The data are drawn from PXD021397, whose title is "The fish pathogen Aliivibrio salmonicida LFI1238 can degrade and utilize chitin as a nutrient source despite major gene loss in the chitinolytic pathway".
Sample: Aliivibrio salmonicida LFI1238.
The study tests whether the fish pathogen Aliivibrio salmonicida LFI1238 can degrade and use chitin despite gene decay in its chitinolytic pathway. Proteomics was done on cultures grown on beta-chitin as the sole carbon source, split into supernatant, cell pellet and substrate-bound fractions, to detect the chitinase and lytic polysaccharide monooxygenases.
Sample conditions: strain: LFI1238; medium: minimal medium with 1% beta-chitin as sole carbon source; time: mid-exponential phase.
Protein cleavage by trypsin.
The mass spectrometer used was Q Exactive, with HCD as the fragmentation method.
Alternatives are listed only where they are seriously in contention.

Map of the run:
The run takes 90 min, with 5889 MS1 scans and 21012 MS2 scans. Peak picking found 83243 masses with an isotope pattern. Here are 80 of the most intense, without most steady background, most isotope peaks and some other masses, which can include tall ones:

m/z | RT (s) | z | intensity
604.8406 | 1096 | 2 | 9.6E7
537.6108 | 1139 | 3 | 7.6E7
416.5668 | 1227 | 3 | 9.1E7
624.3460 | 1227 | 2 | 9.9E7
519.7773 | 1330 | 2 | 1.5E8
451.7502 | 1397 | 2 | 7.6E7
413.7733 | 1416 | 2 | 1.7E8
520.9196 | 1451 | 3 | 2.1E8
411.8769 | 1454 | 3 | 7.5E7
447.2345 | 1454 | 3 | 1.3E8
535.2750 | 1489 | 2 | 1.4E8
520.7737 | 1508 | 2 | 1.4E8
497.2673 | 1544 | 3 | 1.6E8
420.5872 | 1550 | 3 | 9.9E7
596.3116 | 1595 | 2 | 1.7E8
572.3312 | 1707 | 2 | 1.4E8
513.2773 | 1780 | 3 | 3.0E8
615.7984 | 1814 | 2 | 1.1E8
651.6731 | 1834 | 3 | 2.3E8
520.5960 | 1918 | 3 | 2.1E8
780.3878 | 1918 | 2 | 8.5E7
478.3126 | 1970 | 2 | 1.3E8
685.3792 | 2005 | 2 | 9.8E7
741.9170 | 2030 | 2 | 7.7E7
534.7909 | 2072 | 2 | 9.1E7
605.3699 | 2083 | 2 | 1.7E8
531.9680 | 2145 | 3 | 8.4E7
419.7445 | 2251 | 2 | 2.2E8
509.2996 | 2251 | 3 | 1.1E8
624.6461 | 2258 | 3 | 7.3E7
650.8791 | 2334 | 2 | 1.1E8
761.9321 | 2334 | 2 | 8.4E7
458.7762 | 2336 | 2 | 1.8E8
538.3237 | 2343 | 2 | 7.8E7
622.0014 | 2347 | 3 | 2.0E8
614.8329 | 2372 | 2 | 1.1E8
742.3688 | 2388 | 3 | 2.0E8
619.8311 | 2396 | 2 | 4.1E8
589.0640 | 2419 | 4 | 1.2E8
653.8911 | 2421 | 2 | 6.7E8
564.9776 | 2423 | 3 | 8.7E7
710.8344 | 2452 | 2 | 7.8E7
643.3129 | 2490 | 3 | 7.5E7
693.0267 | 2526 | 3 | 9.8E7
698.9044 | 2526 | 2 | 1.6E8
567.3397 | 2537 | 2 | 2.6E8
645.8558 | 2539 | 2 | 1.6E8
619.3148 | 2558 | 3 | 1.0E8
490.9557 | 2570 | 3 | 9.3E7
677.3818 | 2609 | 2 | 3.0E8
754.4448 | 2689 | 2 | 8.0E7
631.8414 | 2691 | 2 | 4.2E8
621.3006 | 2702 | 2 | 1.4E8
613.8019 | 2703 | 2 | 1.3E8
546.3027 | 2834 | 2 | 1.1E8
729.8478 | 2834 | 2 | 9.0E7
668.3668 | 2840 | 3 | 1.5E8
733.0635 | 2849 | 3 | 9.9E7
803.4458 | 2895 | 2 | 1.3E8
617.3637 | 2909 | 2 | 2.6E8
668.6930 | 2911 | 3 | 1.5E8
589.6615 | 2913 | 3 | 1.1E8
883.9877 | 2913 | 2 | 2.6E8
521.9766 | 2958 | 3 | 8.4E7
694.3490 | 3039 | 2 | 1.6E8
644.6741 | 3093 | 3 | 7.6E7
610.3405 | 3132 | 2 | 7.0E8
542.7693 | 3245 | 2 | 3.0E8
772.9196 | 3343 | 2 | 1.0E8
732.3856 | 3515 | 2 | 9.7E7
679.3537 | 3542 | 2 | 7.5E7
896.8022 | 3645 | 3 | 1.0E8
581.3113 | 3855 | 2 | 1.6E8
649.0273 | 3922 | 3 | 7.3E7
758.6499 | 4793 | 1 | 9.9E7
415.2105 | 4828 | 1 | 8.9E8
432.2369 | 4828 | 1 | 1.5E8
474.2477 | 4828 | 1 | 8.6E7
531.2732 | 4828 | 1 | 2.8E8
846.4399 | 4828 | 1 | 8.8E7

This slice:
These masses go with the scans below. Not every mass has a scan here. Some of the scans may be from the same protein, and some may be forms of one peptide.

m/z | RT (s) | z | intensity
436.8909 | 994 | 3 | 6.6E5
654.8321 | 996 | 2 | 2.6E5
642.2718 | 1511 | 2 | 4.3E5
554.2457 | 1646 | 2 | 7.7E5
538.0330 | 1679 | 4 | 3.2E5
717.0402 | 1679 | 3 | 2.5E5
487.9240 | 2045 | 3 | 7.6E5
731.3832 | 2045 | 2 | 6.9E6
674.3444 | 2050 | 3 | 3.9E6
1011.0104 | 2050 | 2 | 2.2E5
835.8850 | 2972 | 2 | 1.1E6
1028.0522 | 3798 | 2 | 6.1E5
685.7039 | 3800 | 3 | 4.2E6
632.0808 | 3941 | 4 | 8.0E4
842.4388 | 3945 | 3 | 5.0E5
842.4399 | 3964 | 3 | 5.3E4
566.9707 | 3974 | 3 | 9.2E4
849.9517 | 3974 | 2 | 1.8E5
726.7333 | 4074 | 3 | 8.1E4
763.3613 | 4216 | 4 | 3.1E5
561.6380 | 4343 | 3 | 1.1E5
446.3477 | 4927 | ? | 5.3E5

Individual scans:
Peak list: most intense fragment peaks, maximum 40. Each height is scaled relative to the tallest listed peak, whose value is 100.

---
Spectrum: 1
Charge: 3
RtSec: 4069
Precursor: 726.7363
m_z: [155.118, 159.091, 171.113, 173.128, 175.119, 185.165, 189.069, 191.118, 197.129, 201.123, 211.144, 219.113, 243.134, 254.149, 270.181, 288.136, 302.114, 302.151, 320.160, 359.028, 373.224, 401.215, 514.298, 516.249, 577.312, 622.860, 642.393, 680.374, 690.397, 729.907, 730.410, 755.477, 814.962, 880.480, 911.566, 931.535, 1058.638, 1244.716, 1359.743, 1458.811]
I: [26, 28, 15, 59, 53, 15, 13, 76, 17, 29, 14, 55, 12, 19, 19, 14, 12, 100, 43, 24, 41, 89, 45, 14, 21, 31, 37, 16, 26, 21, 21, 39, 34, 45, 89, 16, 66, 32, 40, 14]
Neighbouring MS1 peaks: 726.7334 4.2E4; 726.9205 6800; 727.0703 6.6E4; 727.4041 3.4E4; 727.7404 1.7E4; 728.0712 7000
Likeliest peptide: FATVMGLVDWFGVLKLPER
Posterior probability: 0.90
Peak annotations: W immonium 159.09 | internal GL 171.11 | internal TV-CO 173.13 | y1+ 175.12 | internal MG 189.07 | a2+ 191.12 | internal TV 201.12 | internal LP 211.14 | b2+ 219.11 | internal GLV 270.18 | internal VMG 288.14 | internal DW 302.11 | b3-H2O+ 302.15 | b3+ 320.16 | y3+ 401.22 | y4+ 514.30 | y10++ 622.86 | y5+ 642.39 | y11++ 680.37 | y12++ 729.91 | y12++ isotope 730.41 | y6+ 755.48 | y14++ 814.96 | y15++ 880.48 | y8+ 911.57 | y9+ 1058.64 | y10+ 1244.72 | y11+ 1359.74 | y12+ 1458.81

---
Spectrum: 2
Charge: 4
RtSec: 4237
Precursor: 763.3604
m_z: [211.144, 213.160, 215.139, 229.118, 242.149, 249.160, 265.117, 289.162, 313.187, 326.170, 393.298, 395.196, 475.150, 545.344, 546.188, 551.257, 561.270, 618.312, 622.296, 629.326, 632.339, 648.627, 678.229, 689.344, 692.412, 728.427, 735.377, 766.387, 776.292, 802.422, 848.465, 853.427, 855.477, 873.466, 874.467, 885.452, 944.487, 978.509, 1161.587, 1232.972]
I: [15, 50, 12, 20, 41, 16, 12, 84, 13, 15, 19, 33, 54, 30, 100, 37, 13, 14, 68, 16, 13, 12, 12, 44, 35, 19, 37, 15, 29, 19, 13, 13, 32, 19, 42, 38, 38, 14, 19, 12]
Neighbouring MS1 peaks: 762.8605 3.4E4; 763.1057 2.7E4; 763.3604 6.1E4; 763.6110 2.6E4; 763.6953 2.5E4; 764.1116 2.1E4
Likeliest peptide: not identified

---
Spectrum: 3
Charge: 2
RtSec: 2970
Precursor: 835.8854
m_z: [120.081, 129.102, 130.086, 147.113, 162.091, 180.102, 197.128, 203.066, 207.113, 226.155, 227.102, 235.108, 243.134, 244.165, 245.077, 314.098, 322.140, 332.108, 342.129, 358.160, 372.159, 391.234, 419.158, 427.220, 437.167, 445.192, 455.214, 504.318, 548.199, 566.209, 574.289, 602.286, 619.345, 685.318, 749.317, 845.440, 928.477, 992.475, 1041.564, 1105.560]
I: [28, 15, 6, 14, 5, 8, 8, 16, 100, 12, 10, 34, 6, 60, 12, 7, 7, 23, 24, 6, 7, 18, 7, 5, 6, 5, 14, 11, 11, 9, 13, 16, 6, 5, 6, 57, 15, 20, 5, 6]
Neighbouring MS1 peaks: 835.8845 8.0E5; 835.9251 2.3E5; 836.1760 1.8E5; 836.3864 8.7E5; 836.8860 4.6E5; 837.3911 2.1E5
Likeliest peptide: SFSDEIM[Oxidation]PEDLFPK
Posterior probability: 0.99
Peak annotations: F immonium 120.08 | y1-H2O+ 129.10 | y1-NH3+ 130.09 | y1+ 147.11 | internal SD 203.07 | a2+ 207.11 | y2-H2O+ 226.16 | internal PE 227.10 | b2+ 235.11 | internal EI 243.13 | y2+ 244.17 | internal DE 245.08 | internal SDE-H2O 314.10 | b3+ 322.14 | internal SDE 332.11 | internal PED 342.13 | internal DEI 358.16 | y3+ 391.23 | b4-H2O+ 419.16 | b4+ 437.17 | internal SDEI 445.19 | internal PEDL 455.21 | y4+ 504.32 | b5-H2O+ 548.20 | b5+ 566.21 | internal PEDLF 602.29 | y5+ 619.35 | y7+ 845.44 | y8-CH4SO+ 928.48 | y8+ 992.48 | y9-CH4SO+ 1041.56 | y9+ 1105.56

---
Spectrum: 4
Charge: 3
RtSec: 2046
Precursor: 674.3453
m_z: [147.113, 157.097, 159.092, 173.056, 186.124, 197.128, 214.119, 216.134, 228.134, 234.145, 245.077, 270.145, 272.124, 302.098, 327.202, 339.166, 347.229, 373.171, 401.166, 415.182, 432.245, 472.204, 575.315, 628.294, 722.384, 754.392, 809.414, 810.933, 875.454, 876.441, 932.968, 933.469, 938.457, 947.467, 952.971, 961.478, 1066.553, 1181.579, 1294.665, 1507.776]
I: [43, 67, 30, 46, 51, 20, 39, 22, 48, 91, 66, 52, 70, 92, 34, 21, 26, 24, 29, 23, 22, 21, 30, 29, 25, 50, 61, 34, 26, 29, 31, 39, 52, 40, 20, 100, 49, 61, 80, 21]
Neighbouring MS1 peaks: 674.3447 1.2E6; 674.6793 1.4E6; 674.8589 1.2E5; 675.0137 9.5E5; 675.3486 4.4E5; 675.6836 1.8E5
Likeliest peptide: VGDEINVLDKESFNNLSK
Posterior probability: 0.99
Peak annotations: y1+ 147.11 | b2+ 157.10 | internal GD 173.06 | internal NV-CO 186.12 | internal NV 214.12 | y2-H2O+ 216.13 | internal IN 228.13 | y2+ 234.15 | internal DE 245.08 | b3+ 272.12 | internal GDE 302.10 | internal INV 327.20 | y3+ 347.23 | a4+ 373.17 | b4+ 401.17 | internal GDEI 415.18 | internal DEIN 472.20 | y5+ 575.32 | b6+ 628.29 | y6+ 722.38 | y13++ 754.39 | y7+ 809.41 | y14++ 810.93 | y15++ 875.45 | y16++ 932.97 | y16++ isotope 933.47 | y8+ 938.46 | y17-NH3++ 952.97 | y17++ 961.48 | y9+ 1066.55 | y10+ 1181.58 | y11+ 1294.67 | y13+ 1507.78

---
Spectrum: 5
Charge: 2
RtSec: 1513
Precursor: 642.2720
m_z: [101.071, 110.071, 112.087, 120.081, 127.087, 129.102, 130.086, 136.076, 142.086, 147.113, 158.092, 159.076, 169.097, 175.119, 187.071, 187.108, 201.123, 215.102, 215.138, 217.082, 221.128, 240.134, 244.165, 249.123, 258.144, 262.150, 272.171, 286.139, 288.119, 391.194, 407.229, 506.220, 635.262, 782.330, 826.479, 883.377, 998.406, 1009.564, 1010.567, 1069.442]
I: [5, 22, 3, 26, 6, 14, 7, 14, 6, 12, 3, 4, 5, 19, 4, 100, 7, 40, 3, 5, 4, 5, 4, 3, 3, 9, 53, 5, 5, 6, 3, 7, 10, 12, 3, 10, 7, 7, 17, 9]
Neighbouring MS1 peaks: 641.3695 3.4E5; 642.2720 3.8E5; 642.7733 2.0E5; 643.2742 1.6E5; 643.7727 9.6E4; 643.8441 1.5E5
Likeliest peptide: DVADTFEDESR
Posterior probability: 0.99
Peak annotations: R-NH3 immonium 112.09 | F immonium 120.08 | y1-NH3+ 158.09 | internal AD-CO 159.08 | y1+ 175.12 | internal AD 187.07 | a2+ 187.11 | b2+ 215.10 | internal DT 217.08 | internal TF-CO 221.13 | internal TF 249.12 | a3+ 258.14 | y2+ 262.15 | b3+ 286.14 | internal ADT 288.12 | y3+ 391.19 | y4+ 506.22 | y5+ 635.26 | y6+ 782.33 | y7+ 883.38 | y8+ 998.41 | y9+ 1069.44

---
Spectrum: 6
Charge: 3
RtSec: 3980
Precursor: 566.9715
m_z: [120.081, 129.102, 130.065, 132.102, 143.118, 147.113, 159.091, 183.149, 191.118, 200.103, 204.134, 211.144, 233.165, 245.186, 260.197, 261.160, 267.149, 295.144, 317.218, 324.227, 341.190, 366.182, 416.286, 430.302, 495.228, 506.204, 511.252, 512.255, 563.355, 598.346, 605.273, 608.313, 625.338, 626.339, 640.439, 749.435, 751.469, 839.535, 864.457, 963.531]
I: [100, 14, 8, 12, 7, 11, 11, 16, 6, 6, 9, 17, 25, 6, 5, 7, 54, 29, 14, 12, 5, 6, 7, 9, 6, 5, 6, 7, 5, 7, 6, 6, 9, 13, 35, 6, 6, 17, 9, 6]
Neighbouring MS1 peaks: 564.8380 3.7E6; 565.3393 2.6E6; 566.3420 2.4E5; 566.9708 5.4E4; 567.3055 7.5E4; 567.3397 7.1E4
Likeliest peptide: FATVM[Oxidation]GLVDWFGVLK
Posterior probability: 0.98
Peak annotations: F immonium 120.08 | y1-H2O+ 129.10 | y1+ 147.11 | W immonium 159.09 | a2+ 191.12 | y2+ 260.20 | y4+ 416.29 | internal DWFG 506.20 | y5+ 563.36 | b6-H2O+ 605.27 | y6+ 749.44 | y7+ 864.46 | y8+ 963.53
Probable co-eluting peptide: FFAQPILLGK (2+), giving y2+ 204.13 | b2+ 295.14 | y3+ 317.22 | b3+ 366.18 | y4+ 430.30 | y6+ 640.44 | y8+ 839.54

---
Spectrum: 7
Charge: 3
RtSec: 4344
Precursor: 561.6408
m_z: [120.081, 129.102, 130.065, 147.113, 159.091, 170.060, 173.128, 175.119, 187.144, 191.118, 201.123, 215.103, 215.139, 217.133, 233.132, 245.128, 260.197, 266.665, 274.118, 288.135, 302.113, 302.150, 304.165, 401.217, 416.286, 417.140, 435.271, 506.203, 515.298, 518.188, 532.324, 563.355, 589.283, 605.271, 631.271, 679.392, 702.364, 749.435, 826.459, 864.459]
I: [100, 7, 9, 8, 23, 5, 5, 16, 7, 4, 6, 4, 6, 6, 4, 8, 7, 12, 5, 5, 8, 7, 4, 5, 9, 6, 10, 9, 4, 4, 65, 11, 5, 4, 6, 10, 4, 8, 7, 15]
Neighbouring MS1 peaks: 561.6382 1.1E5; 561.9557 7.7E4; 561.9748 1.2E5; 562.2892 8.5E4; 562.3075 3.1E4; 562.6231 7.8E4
Against scan 6, this peptide measures about 15.99 Da lighter. Shared peaks include that scan's y1+, y2+, y4+, y5+, y6+ and y7+.
Likeliest peptide: FATVMGLVDWFGVLK
Posterior probability: 0.90
Peak annotations: F immonium 120.08 | y1-H2O+ 129.10 | y1+ 147.11 | W immonium 159.09 | internal TV-CO 173.13 | a2+ 191.12 | internal TV 201.12 | internal VD 215.10 | y2+ 260.20 | internal DW-CO 274.12 | internal VMG 288.14 | internal DW 302.11 | b3-H2O+ 302.15 | internal FGV 304.17 | b4-H2O+ 401.22 | y4+ 416.29 | internal DWFG 506.20 | y5+ 563.36 | b6-H2O+ 589.28 | b7-H2O+ 702.36 | y6+ 749.44 | y7+ 864.46
Probable co-eluting peptide: ITWDDINFFPFLR (3+), giving y1+ 175.12 | b2+ 215.14 | y3+ 435.27 | y4+ 532.32 | b5+ 631.27 | y5+ 679.39 | y6+ 826.46

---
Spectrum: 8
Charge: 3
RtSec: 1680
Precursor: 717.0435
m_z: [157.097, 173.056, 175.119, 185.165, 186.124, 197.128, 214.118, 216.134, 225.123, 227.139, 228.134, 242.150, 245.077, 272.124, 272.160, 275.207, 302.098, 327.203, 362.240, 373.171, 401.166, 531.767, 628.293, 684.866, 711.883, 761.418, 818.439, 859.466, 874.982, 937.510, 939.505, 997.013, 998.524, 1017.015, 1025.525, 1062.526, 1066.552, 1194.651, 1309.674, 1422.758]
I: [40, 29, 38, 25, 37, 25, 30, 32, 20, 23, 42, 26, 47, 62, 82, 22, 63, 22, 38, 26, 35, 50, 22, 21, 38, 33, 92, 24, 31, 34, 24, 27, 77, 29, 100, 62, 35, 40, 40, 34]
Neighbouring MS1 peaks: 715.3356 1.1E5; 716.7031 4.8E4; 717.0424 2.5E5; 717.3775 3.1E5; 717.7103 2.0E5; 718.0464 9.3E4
Compared with scan 4, the neutral mass is about 128.09 Da heavier. Recurring here: that scan's b2+, b3+, b4+ and b6+. Shifted by that mass: that scan's y1+ to 275.21 (y2+ here), y2+ to 362.24 (y3+ here), y7+ to 937.51 (y8+ here), y8+ to 1066.55 (y9+ here), y9+ to 1194.65 (y10+ here).
Likeliest peptide: VGDEINVLDKESFNNLSKK
Posterior probability: 0.99
Peak annotations: b2+ 157.10 | internal GD 173.06 | internal NV-CO 186.12 | internal NV 214.12 | internal SK 216.13 | internal IN 228.13 | internal DE 245.08 | b3+ 272.12 | y2+ 275.21 | internal GDE 302.10 | internal INV 327.20 | y3+ 362.24 | a4+ 373.17 | b4+ 401.17 | b6+ 628.29 | y12++ 711.88 | y13++ 761.42 | y14++ 818.44 | y15++ 874.98 | y8+ 937.51 | y16++ 939.51 | y17++ 997.01 | y18-NH3++ 1017.02 | y18++ 1025.53 | y9+ 1066.55 | y10+ 1194.65 | y11+ 1309.67 | y12+ 1422.76

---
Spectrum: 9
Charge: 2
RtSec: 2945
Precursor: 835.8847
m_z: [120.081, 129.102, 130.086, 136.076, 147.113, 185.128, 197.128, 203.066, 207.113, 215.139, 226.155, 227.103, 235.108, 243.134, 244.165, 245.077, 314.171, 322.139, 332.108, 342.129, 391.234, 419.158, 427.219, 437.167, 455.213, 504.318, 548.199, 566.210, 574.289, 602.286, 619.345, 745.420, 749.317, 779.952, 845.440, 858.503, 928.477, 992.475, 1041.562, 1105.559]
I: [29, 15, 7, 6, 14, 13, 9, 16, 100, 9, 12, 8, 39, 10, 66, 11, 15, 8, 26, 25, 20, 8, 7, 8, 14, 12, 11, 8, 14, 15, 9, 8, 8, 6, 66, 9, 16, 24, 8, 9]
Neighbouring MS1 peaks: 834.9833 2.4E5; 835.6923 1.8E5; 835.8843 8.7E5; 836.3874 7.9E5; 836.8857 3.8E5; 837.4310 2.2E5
Same precursor as scan 3 and at about the same time. The peaks in common include that scan's y1+, y2+, y3+, y4+, y5+, y7+, y8+ and y9+.
Likeliest peptide: SFSDEIM[Oxidation]PEDLFPK
Posterior probability: 0.99
Peak annotations: F immonium 120.08 | y1-H2O+ 129.10 | y1-NH3+ 130.09 | y1+ 147.11 | internal SD 203.07 | a2+ 207.11 | internal EI-CO 215.14 | y2-H2O+ 226.16 | internal PE 227.10 | b2+ 235.11 | internal EI 243.13 | y2+ 244.17 | internal DE 245.08 | b3+ 322.14 | internal SDE 332.11 | internal PED 342.13 | y3+ 391.23 | b4-H2O+ 419.16 | b4+ 437.17 | internal PEDL 455.21 | y4+ 504.32 | b5-H2O+ 548.20 | b5+ 566.21 | y5+ 619.35 | y7+ 845.44 | y8-CH4SO+ 928.48 | y8+ 992.48 | y9-CH4SO+ 1041.56 | y9+ 1105.56

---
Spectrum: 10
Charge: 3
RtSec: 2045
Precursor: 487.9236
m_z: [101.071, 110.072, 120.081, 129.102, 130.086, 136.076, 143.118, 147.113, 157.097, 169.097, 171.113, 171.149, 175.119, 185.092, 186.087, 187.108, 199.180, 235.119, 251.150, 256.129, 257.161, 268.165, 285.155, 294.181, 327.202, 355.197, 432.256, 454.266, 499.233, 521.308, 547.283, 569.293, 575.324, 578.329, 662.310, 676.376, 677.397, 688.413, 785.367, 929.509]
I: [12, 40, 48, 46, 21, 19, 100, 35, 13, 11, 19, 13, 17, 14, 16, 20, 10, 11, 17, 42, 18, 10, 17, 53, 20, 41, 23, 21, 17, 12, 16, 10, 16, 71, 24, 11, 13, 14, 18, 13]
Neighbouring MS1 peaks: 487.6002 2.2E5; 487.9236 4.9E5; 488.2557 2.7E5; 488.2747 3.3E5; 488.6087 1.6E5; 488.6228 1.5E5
Likeliest peptide: SPAVVDTDVGGAVFK
Posterior probability: 0.99
Peak annotations: F immonium 120.08 | y1-H2O+ 129.10 | y1-NH3+ 130.09 | internal AV-CO 143.12 | y1+ 147.11 | a2+ 157.10 | internal PA 169.10 | internal AV 171.11 | b2+ 185.09 | internal GGA 186.09 | b3+ 256.13 | internal PAV 268.17 | internal VGGA 285.16 | y2+ 294.18 | a4+ 327.20 | b4+ 355.20 | b5+ 454.27 | y5+ 521.31 | b6+ 569.29 | y6+ 578.33 | y7+ 677.40 | b8+ 785.37
Probable co-eluting peptide: HPVVAALLDDGLSR (3+), giving y1+ 175.12 | b2+ 235.12 | y4+ 432.26 | y5+ 547.28 | y6+ 662.31 | b7+ 688.41

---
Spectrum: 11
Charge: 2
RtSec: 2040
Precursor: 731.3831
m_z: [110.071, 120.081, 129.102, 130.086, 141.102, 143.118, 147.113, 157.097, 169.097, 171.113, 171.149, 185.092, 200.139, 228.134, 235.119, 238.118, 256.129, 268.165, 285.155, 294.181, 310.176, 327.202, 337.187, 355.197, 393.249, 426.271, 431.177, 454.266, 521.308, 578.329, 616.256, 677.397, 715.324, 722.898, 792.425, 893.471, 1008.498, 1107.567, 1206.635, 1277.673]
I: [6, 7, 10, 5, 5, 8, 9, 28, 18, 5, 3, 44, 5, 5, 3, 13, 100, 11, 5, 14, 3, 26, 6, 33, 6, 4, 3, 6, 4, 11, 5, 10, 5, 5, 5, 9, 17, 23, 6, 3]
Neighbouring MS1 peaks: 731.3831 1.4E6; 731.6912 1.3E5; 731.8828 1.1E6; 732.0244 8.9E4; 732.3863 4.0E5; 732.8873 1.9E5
Same neutral mass as scan 10, at another charge and at about the same time. Shared peaks include that scan's b3+, b4+, b5+, y1+, y2+, y5+, y6+ and y7+.
Likeliest peptide: SPAVVDTDVGGAVFK
Posterior probability: 0.99
Peak annotations: F immonium 120.08 | y1-H2O+ 129.10 | y1-NH3+ 130.09 | internal PA-CO 141.10 | internal AV-CO 143.12 | y1+ 147.11 | a2+ 157.10 | internal PA 169.10 | internal AV 171.11 | b2+ 185.09 | a3+ 228.13 | b3-H2O+ 238.12 | b3+ 256.13 | internal PAV 268.17 | internal VGGA 285.16 | y2+ 294.18 | a4+ 327.20 | b4-H2O+ 337.19 | b4+ 355.20 | y3+ 393.25 | a5+ 426.27 | internal VDTD 431.18 | b5+ 454.27 | y5+ 521.31 | y6+ 578.33 | y7+ 677.40 | y8+ 792.43 | y9+ 893.47 | y10+ 1008.50 | y11+ 1107.57 | y12+ 1206.64 | y13+ 1277.67

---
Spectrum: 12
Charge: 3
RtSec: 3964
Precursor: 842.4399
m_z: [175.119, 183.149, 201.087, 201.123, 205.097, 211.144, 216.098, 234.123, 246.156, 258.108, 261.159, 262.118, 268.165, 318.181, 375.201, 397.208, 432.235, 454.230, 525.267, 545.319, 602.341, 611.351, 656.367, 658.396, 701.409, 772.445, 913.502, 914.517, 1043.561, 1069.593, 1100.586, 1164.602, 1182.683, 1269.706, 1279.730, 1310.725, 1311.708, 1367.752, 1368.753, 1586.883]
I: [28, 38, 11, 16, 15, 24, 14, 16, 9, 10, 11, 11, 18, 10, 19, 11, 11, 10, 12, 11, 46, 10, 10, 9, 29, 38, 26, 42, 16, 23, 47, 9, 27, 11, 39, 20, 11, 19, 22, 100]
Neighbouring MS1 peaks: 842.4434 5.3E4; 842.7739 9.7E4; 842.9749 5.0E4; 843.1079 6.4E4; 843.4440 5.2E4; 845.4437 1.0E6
Likeliest peptide: SASEAGSAALEALGPIGEAAAVGLWAR
Posterior probability: 0.90
Peak annotations: y1+ 175.12 | internal AGS 216.10 | y2+ 246.16 | internal EAG 258.11 | internal LGP 268.17 | internal PIGE 397.21 | y3+ 432.24 | y4+ 545.32 | y5+ 602.34 | y6+ 701.41 | y7+ 772.45 | y9+ 914.52 | y10+ 1043.56 | y11+ 1100.59 | y13+ 1310.73 | y14+ 1367.75 | y14+ isotope 1368.75

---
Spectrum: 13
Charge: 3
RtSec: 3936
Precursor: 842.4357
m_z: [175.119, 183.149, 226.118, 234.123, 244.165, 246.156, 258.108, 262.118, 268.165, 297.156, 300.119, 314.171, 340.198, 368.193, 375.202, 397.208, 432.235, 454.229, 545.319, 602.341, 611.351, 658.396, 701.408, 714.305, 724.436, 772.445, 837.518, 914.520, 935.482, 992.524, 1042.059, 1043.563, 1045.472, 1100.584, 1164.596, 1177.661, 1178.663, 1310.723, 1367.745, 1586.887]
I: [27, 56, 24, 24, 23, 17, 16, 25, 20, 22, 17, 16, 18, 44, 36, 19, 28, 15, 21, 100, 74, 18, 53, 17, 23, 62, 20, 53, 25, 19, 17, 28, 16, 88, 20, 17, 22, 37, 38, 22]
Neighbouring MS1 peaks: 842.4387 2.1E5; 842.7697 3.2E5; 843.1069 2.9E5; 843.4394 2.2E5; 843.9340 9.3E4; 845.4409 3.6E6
Same precursor as scan 12 and at about the same time. Recurring here: that scan's y5+, y6+, y7+, y9+, y10+, y11+, y13+ and y14+.
Likeliest peptide: SASEAGSAALEALGPIGEAAAVGLWAR
Posterior probability: 0.99
Peak annotations: y1+ 175.12 | y2+ 246.16 | internal EAG 258.11 | internal LGP 268.17 | internal ALE 314.17 | internal PIGE 397.21 | y3+ 432.24 | y4+ 545.32 | y5+ 602.34 | y6+ 701.41 | b9-H2O+ 714.31 | y7+ 772.45 | y9+ 914.52 | y10+ 1043.56 | b12+ 1045.47 | y11+ 1100.58 | y13+ 1310.72 | y14+ 1367.75

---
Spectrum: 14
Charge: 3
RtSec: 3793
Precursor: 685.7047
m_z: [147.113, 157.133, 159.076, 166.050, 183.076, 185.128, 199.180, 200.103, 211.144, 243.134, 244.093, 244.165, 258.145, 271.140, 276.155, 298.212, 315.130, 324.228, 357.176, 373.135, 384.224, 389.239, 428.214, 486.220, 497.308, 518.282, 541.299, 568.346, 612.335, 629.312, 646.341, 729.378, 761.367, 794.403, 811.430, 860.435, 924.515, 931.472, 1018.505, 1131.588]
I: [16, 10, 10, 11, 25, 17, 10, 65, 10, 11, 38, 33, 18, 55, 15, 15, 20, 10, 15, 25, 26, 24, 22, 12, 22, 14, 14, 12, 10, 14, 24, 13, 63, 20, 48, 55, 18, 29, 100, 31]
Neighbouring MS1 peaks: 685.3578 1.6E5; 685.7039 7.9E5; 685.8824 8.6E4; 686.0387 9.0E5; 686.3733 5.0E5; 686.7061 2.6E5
Likeliest peptide: AQALLANELISAVDQELEK
Posterior probability: 0.99
Peak annotations: y1+ 147.11 | internal AL-CO 157.13 | internal SA 159.08 | b2-NH3+ 183.08 | internal AL 185.13 | b2+ 200.10 | internal EL 243.13 | internal NE 244.09 | y2-H2O+ 258.15 | b3+ 271.14 | y2+ 276.16 | internal ALL 298.21 | internal ANE 315.13 | internal NEL 357.18 | internal DQE 373.14 | b4+ 384.22 | y3+ 389.24 | internal LANE 428.21 | internal DQEL 486.22 | b5+ 497.31 | y4+ 518.28 | b6+ 568.35 | y5-NH3+ 629.31 | y5+ 646.34 | y6+ 761.37 | b8-NH3+ 794.40 | b8+ 811.43 | y7+ 860.44 | b9+ 924.52 | y8+ 931.47 | y9+ 1018.51 | y10+ 1131.59

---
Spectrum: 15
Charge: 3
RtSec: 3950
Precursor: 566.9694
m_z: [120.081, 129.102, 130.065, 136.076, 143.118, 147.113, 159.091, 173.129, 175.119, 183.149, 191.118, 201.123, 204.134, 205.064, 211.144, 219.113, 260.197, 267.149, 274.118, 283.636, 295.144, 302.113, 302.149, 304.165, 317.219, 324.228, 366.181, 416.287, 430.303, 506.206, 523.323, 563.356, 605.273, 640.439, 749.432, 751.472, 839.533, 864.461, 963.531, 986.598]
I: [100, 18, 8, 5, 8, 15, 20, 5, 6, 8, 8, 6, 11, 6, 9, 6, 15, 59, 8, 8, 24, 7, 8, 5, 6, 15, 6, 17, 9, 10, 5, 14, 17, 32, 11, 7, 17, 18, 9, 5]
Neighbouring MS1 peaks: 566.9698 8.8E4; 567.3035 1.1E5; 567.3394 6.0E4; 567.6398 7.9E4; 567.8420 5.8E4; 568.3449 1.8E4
Same precursor as scan 6 and at about the same time. Recurring here: scan 6's y1+, y2+, y4+, y5+, y6+, y7+ and y8+.
Likeliest peptide: FATVM[Oxidation]GLVDWFGVLK
Posterior probability: 0.99
Peak annotations: F immonium 120.08 | y1-H2O+ 129.10 | y1+ 147.11 | W immonium 159.09 | internal TV-CO 173.13 | a2+ 191.12 | internal TV 201.12 | internal M[Oxidation]G 205.06 | b2+ 219.11 | y2+ 260.20 | internal DW-CO 274.12 | internal DW 302.11 | b3-H2O+ 302.15 | internal FGV 304.17 | y4+ 416.29 | internal DWFG 506.21 | y5+ 563.36 | b6-H2O+ 605.27 | y6+ 749.43 | y7+ 864.46 | y8+ 963.53
Probable co-eluting peptide: FFAQPILLGK (2+), giving y2+ 204.13 | b2+ 295.14 | y3+ 317.22 | b3+ 366.18 | y4+ 430.30 | y6+ 640.44 | y8+ 839.53 | y9+ 986.60

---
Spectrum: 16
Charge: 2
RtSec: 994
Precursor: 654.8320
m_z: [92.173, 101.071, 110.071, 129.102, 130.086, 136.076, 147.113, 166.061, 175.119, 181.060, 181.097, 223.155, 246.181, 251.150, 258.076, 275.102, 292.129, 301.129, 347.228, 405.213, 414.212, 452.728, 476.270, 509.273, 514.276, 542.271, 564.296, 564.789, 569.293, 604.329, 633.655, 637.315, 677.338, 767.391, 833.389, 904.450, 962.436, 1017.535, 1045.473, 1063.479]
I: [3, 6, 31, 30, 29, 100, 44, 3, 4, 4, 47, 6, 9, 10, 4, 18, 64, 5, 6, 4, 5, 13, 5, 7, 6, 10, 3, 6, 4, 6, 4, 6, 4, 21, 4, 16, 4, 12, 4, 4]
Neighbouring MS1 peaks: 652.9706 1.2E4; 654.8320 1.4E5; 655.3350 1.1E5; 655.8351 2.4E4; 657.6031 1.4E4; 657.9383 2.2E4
Likeliest peptide: YQLHYQETVK
Posterior probability: 0.99
Peak annotations: Q immonium 101.07 | H immonium 110.07 | y1-H2O+ 129.10 | y1-NH3+ 130.09 | Y immonium 136.08 | y1+ 147.11 | internal LH-CO 223.16 | y2+ 246.18 | internal LH 251.15 | b2-NH3+ 275.10 | b2+ 292.13 | internal HY 301.13 | y3+ 347.23 | b3+ 405.21 | internal LHY 414.21 | y7++ 452.73 | y4+ 476.27 | y8++ 509.27 | a4+ 514.28 | b4+ 542.27 | y9-H2O++ 564.30 | y9-NH3++ 564.79 | y5+ 604.33 | y6+ 767.39 | b6+ 833.39 | y7+ 904.45 | b7+ 962.44 | y8+ 1017.54 | b8-H2O+ 1045.47 | b8+ 1063.48

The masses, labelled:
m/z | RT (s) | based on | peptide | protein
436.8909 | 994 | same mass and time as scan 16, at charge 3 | YQLHYQETVK | Exported protein (B6EHY9)
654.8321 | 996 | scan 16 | YQLHYQETVK | Exported protein (B6EHY9)
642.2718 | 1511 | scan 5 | DVADTFEDESR | Exported protein (B6EHY9)
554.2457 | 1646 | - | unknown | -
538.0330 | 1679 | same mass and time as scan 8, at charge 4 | VGDEINVLDKESFNNLSKK | Exported protein (B6EHY9)
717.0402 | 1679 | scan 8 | VGDEINVLDKESFNNLSKK | Exported protein (B6EHY9)
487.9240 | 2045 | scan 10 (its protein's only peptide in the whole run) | SPAVVDTDVGGAVFK | Membrane protein (B6ERM0) (rests on one peptide)
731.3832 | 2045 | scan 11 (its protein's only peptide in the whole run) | SPAVVDTDVGGAVFK | Membrane protein (B6ERM0) (rests on one peptide)
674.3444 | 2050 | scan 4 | VGDEINVLDKESFNNLSK | Exported protein (B6EHY9)
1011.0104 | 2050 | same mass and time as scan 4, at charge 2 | VGDEINVLDKESFNNLSK | Exported protein (B6EHY9)
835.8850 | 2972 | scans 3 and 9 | SFSDEIM[Oxidation]PEDLFPK | Exported protein (B6EHY9)
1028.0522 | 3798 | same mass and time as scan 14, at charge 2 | AQALLANELISAVDQELEK | Exported protein (B6EHY9)
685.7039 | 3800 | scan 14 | AQALLANELISAVDQELEK | Exported protein (B6EHY9)
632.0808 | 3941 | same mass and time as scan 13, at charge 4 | SASEAGSAALEALGPIGEAAAVGLWAR | Exported protein (B6EHY9)
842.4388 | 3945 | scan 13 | SASEAGSAALEALGPIGEAAAVGLWAR | Exported protein (B6EHY9)
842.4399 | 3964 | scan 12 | SASEAGSAALEALGPIGEAAAVGLWAR | Exported protein (B6EHY9)
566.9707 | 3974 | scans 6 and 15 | FATVM[Oxidation]GLVDWFGVLK | Exported protein (B6EHY9)
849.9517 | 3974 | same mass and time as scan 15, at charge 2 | FATVM[Oxidation]GLVDWFGVLK | Exported protein (B6EHY9)
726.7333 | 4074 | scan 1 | FATVMGLVDWFGVLKLPER | Exported protein (B6EHY9)
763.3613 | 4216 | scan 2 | unknown | -
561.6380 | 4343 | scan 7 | FATVMGLVDWFGVLK | Exported protein (B6EHY9)
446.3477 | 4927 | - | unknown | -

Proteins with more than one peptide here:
- Scans 1, 3, 4, 5, 6, 7, 8, 9, 12, 13, 14, 15 and 16: 9 peptides of Exported protein (VSAL_I0883, B6EHY9). These scans cover residues 25-43, 47-60, 111-148, 154-172 and 238-266 of its 863 residues.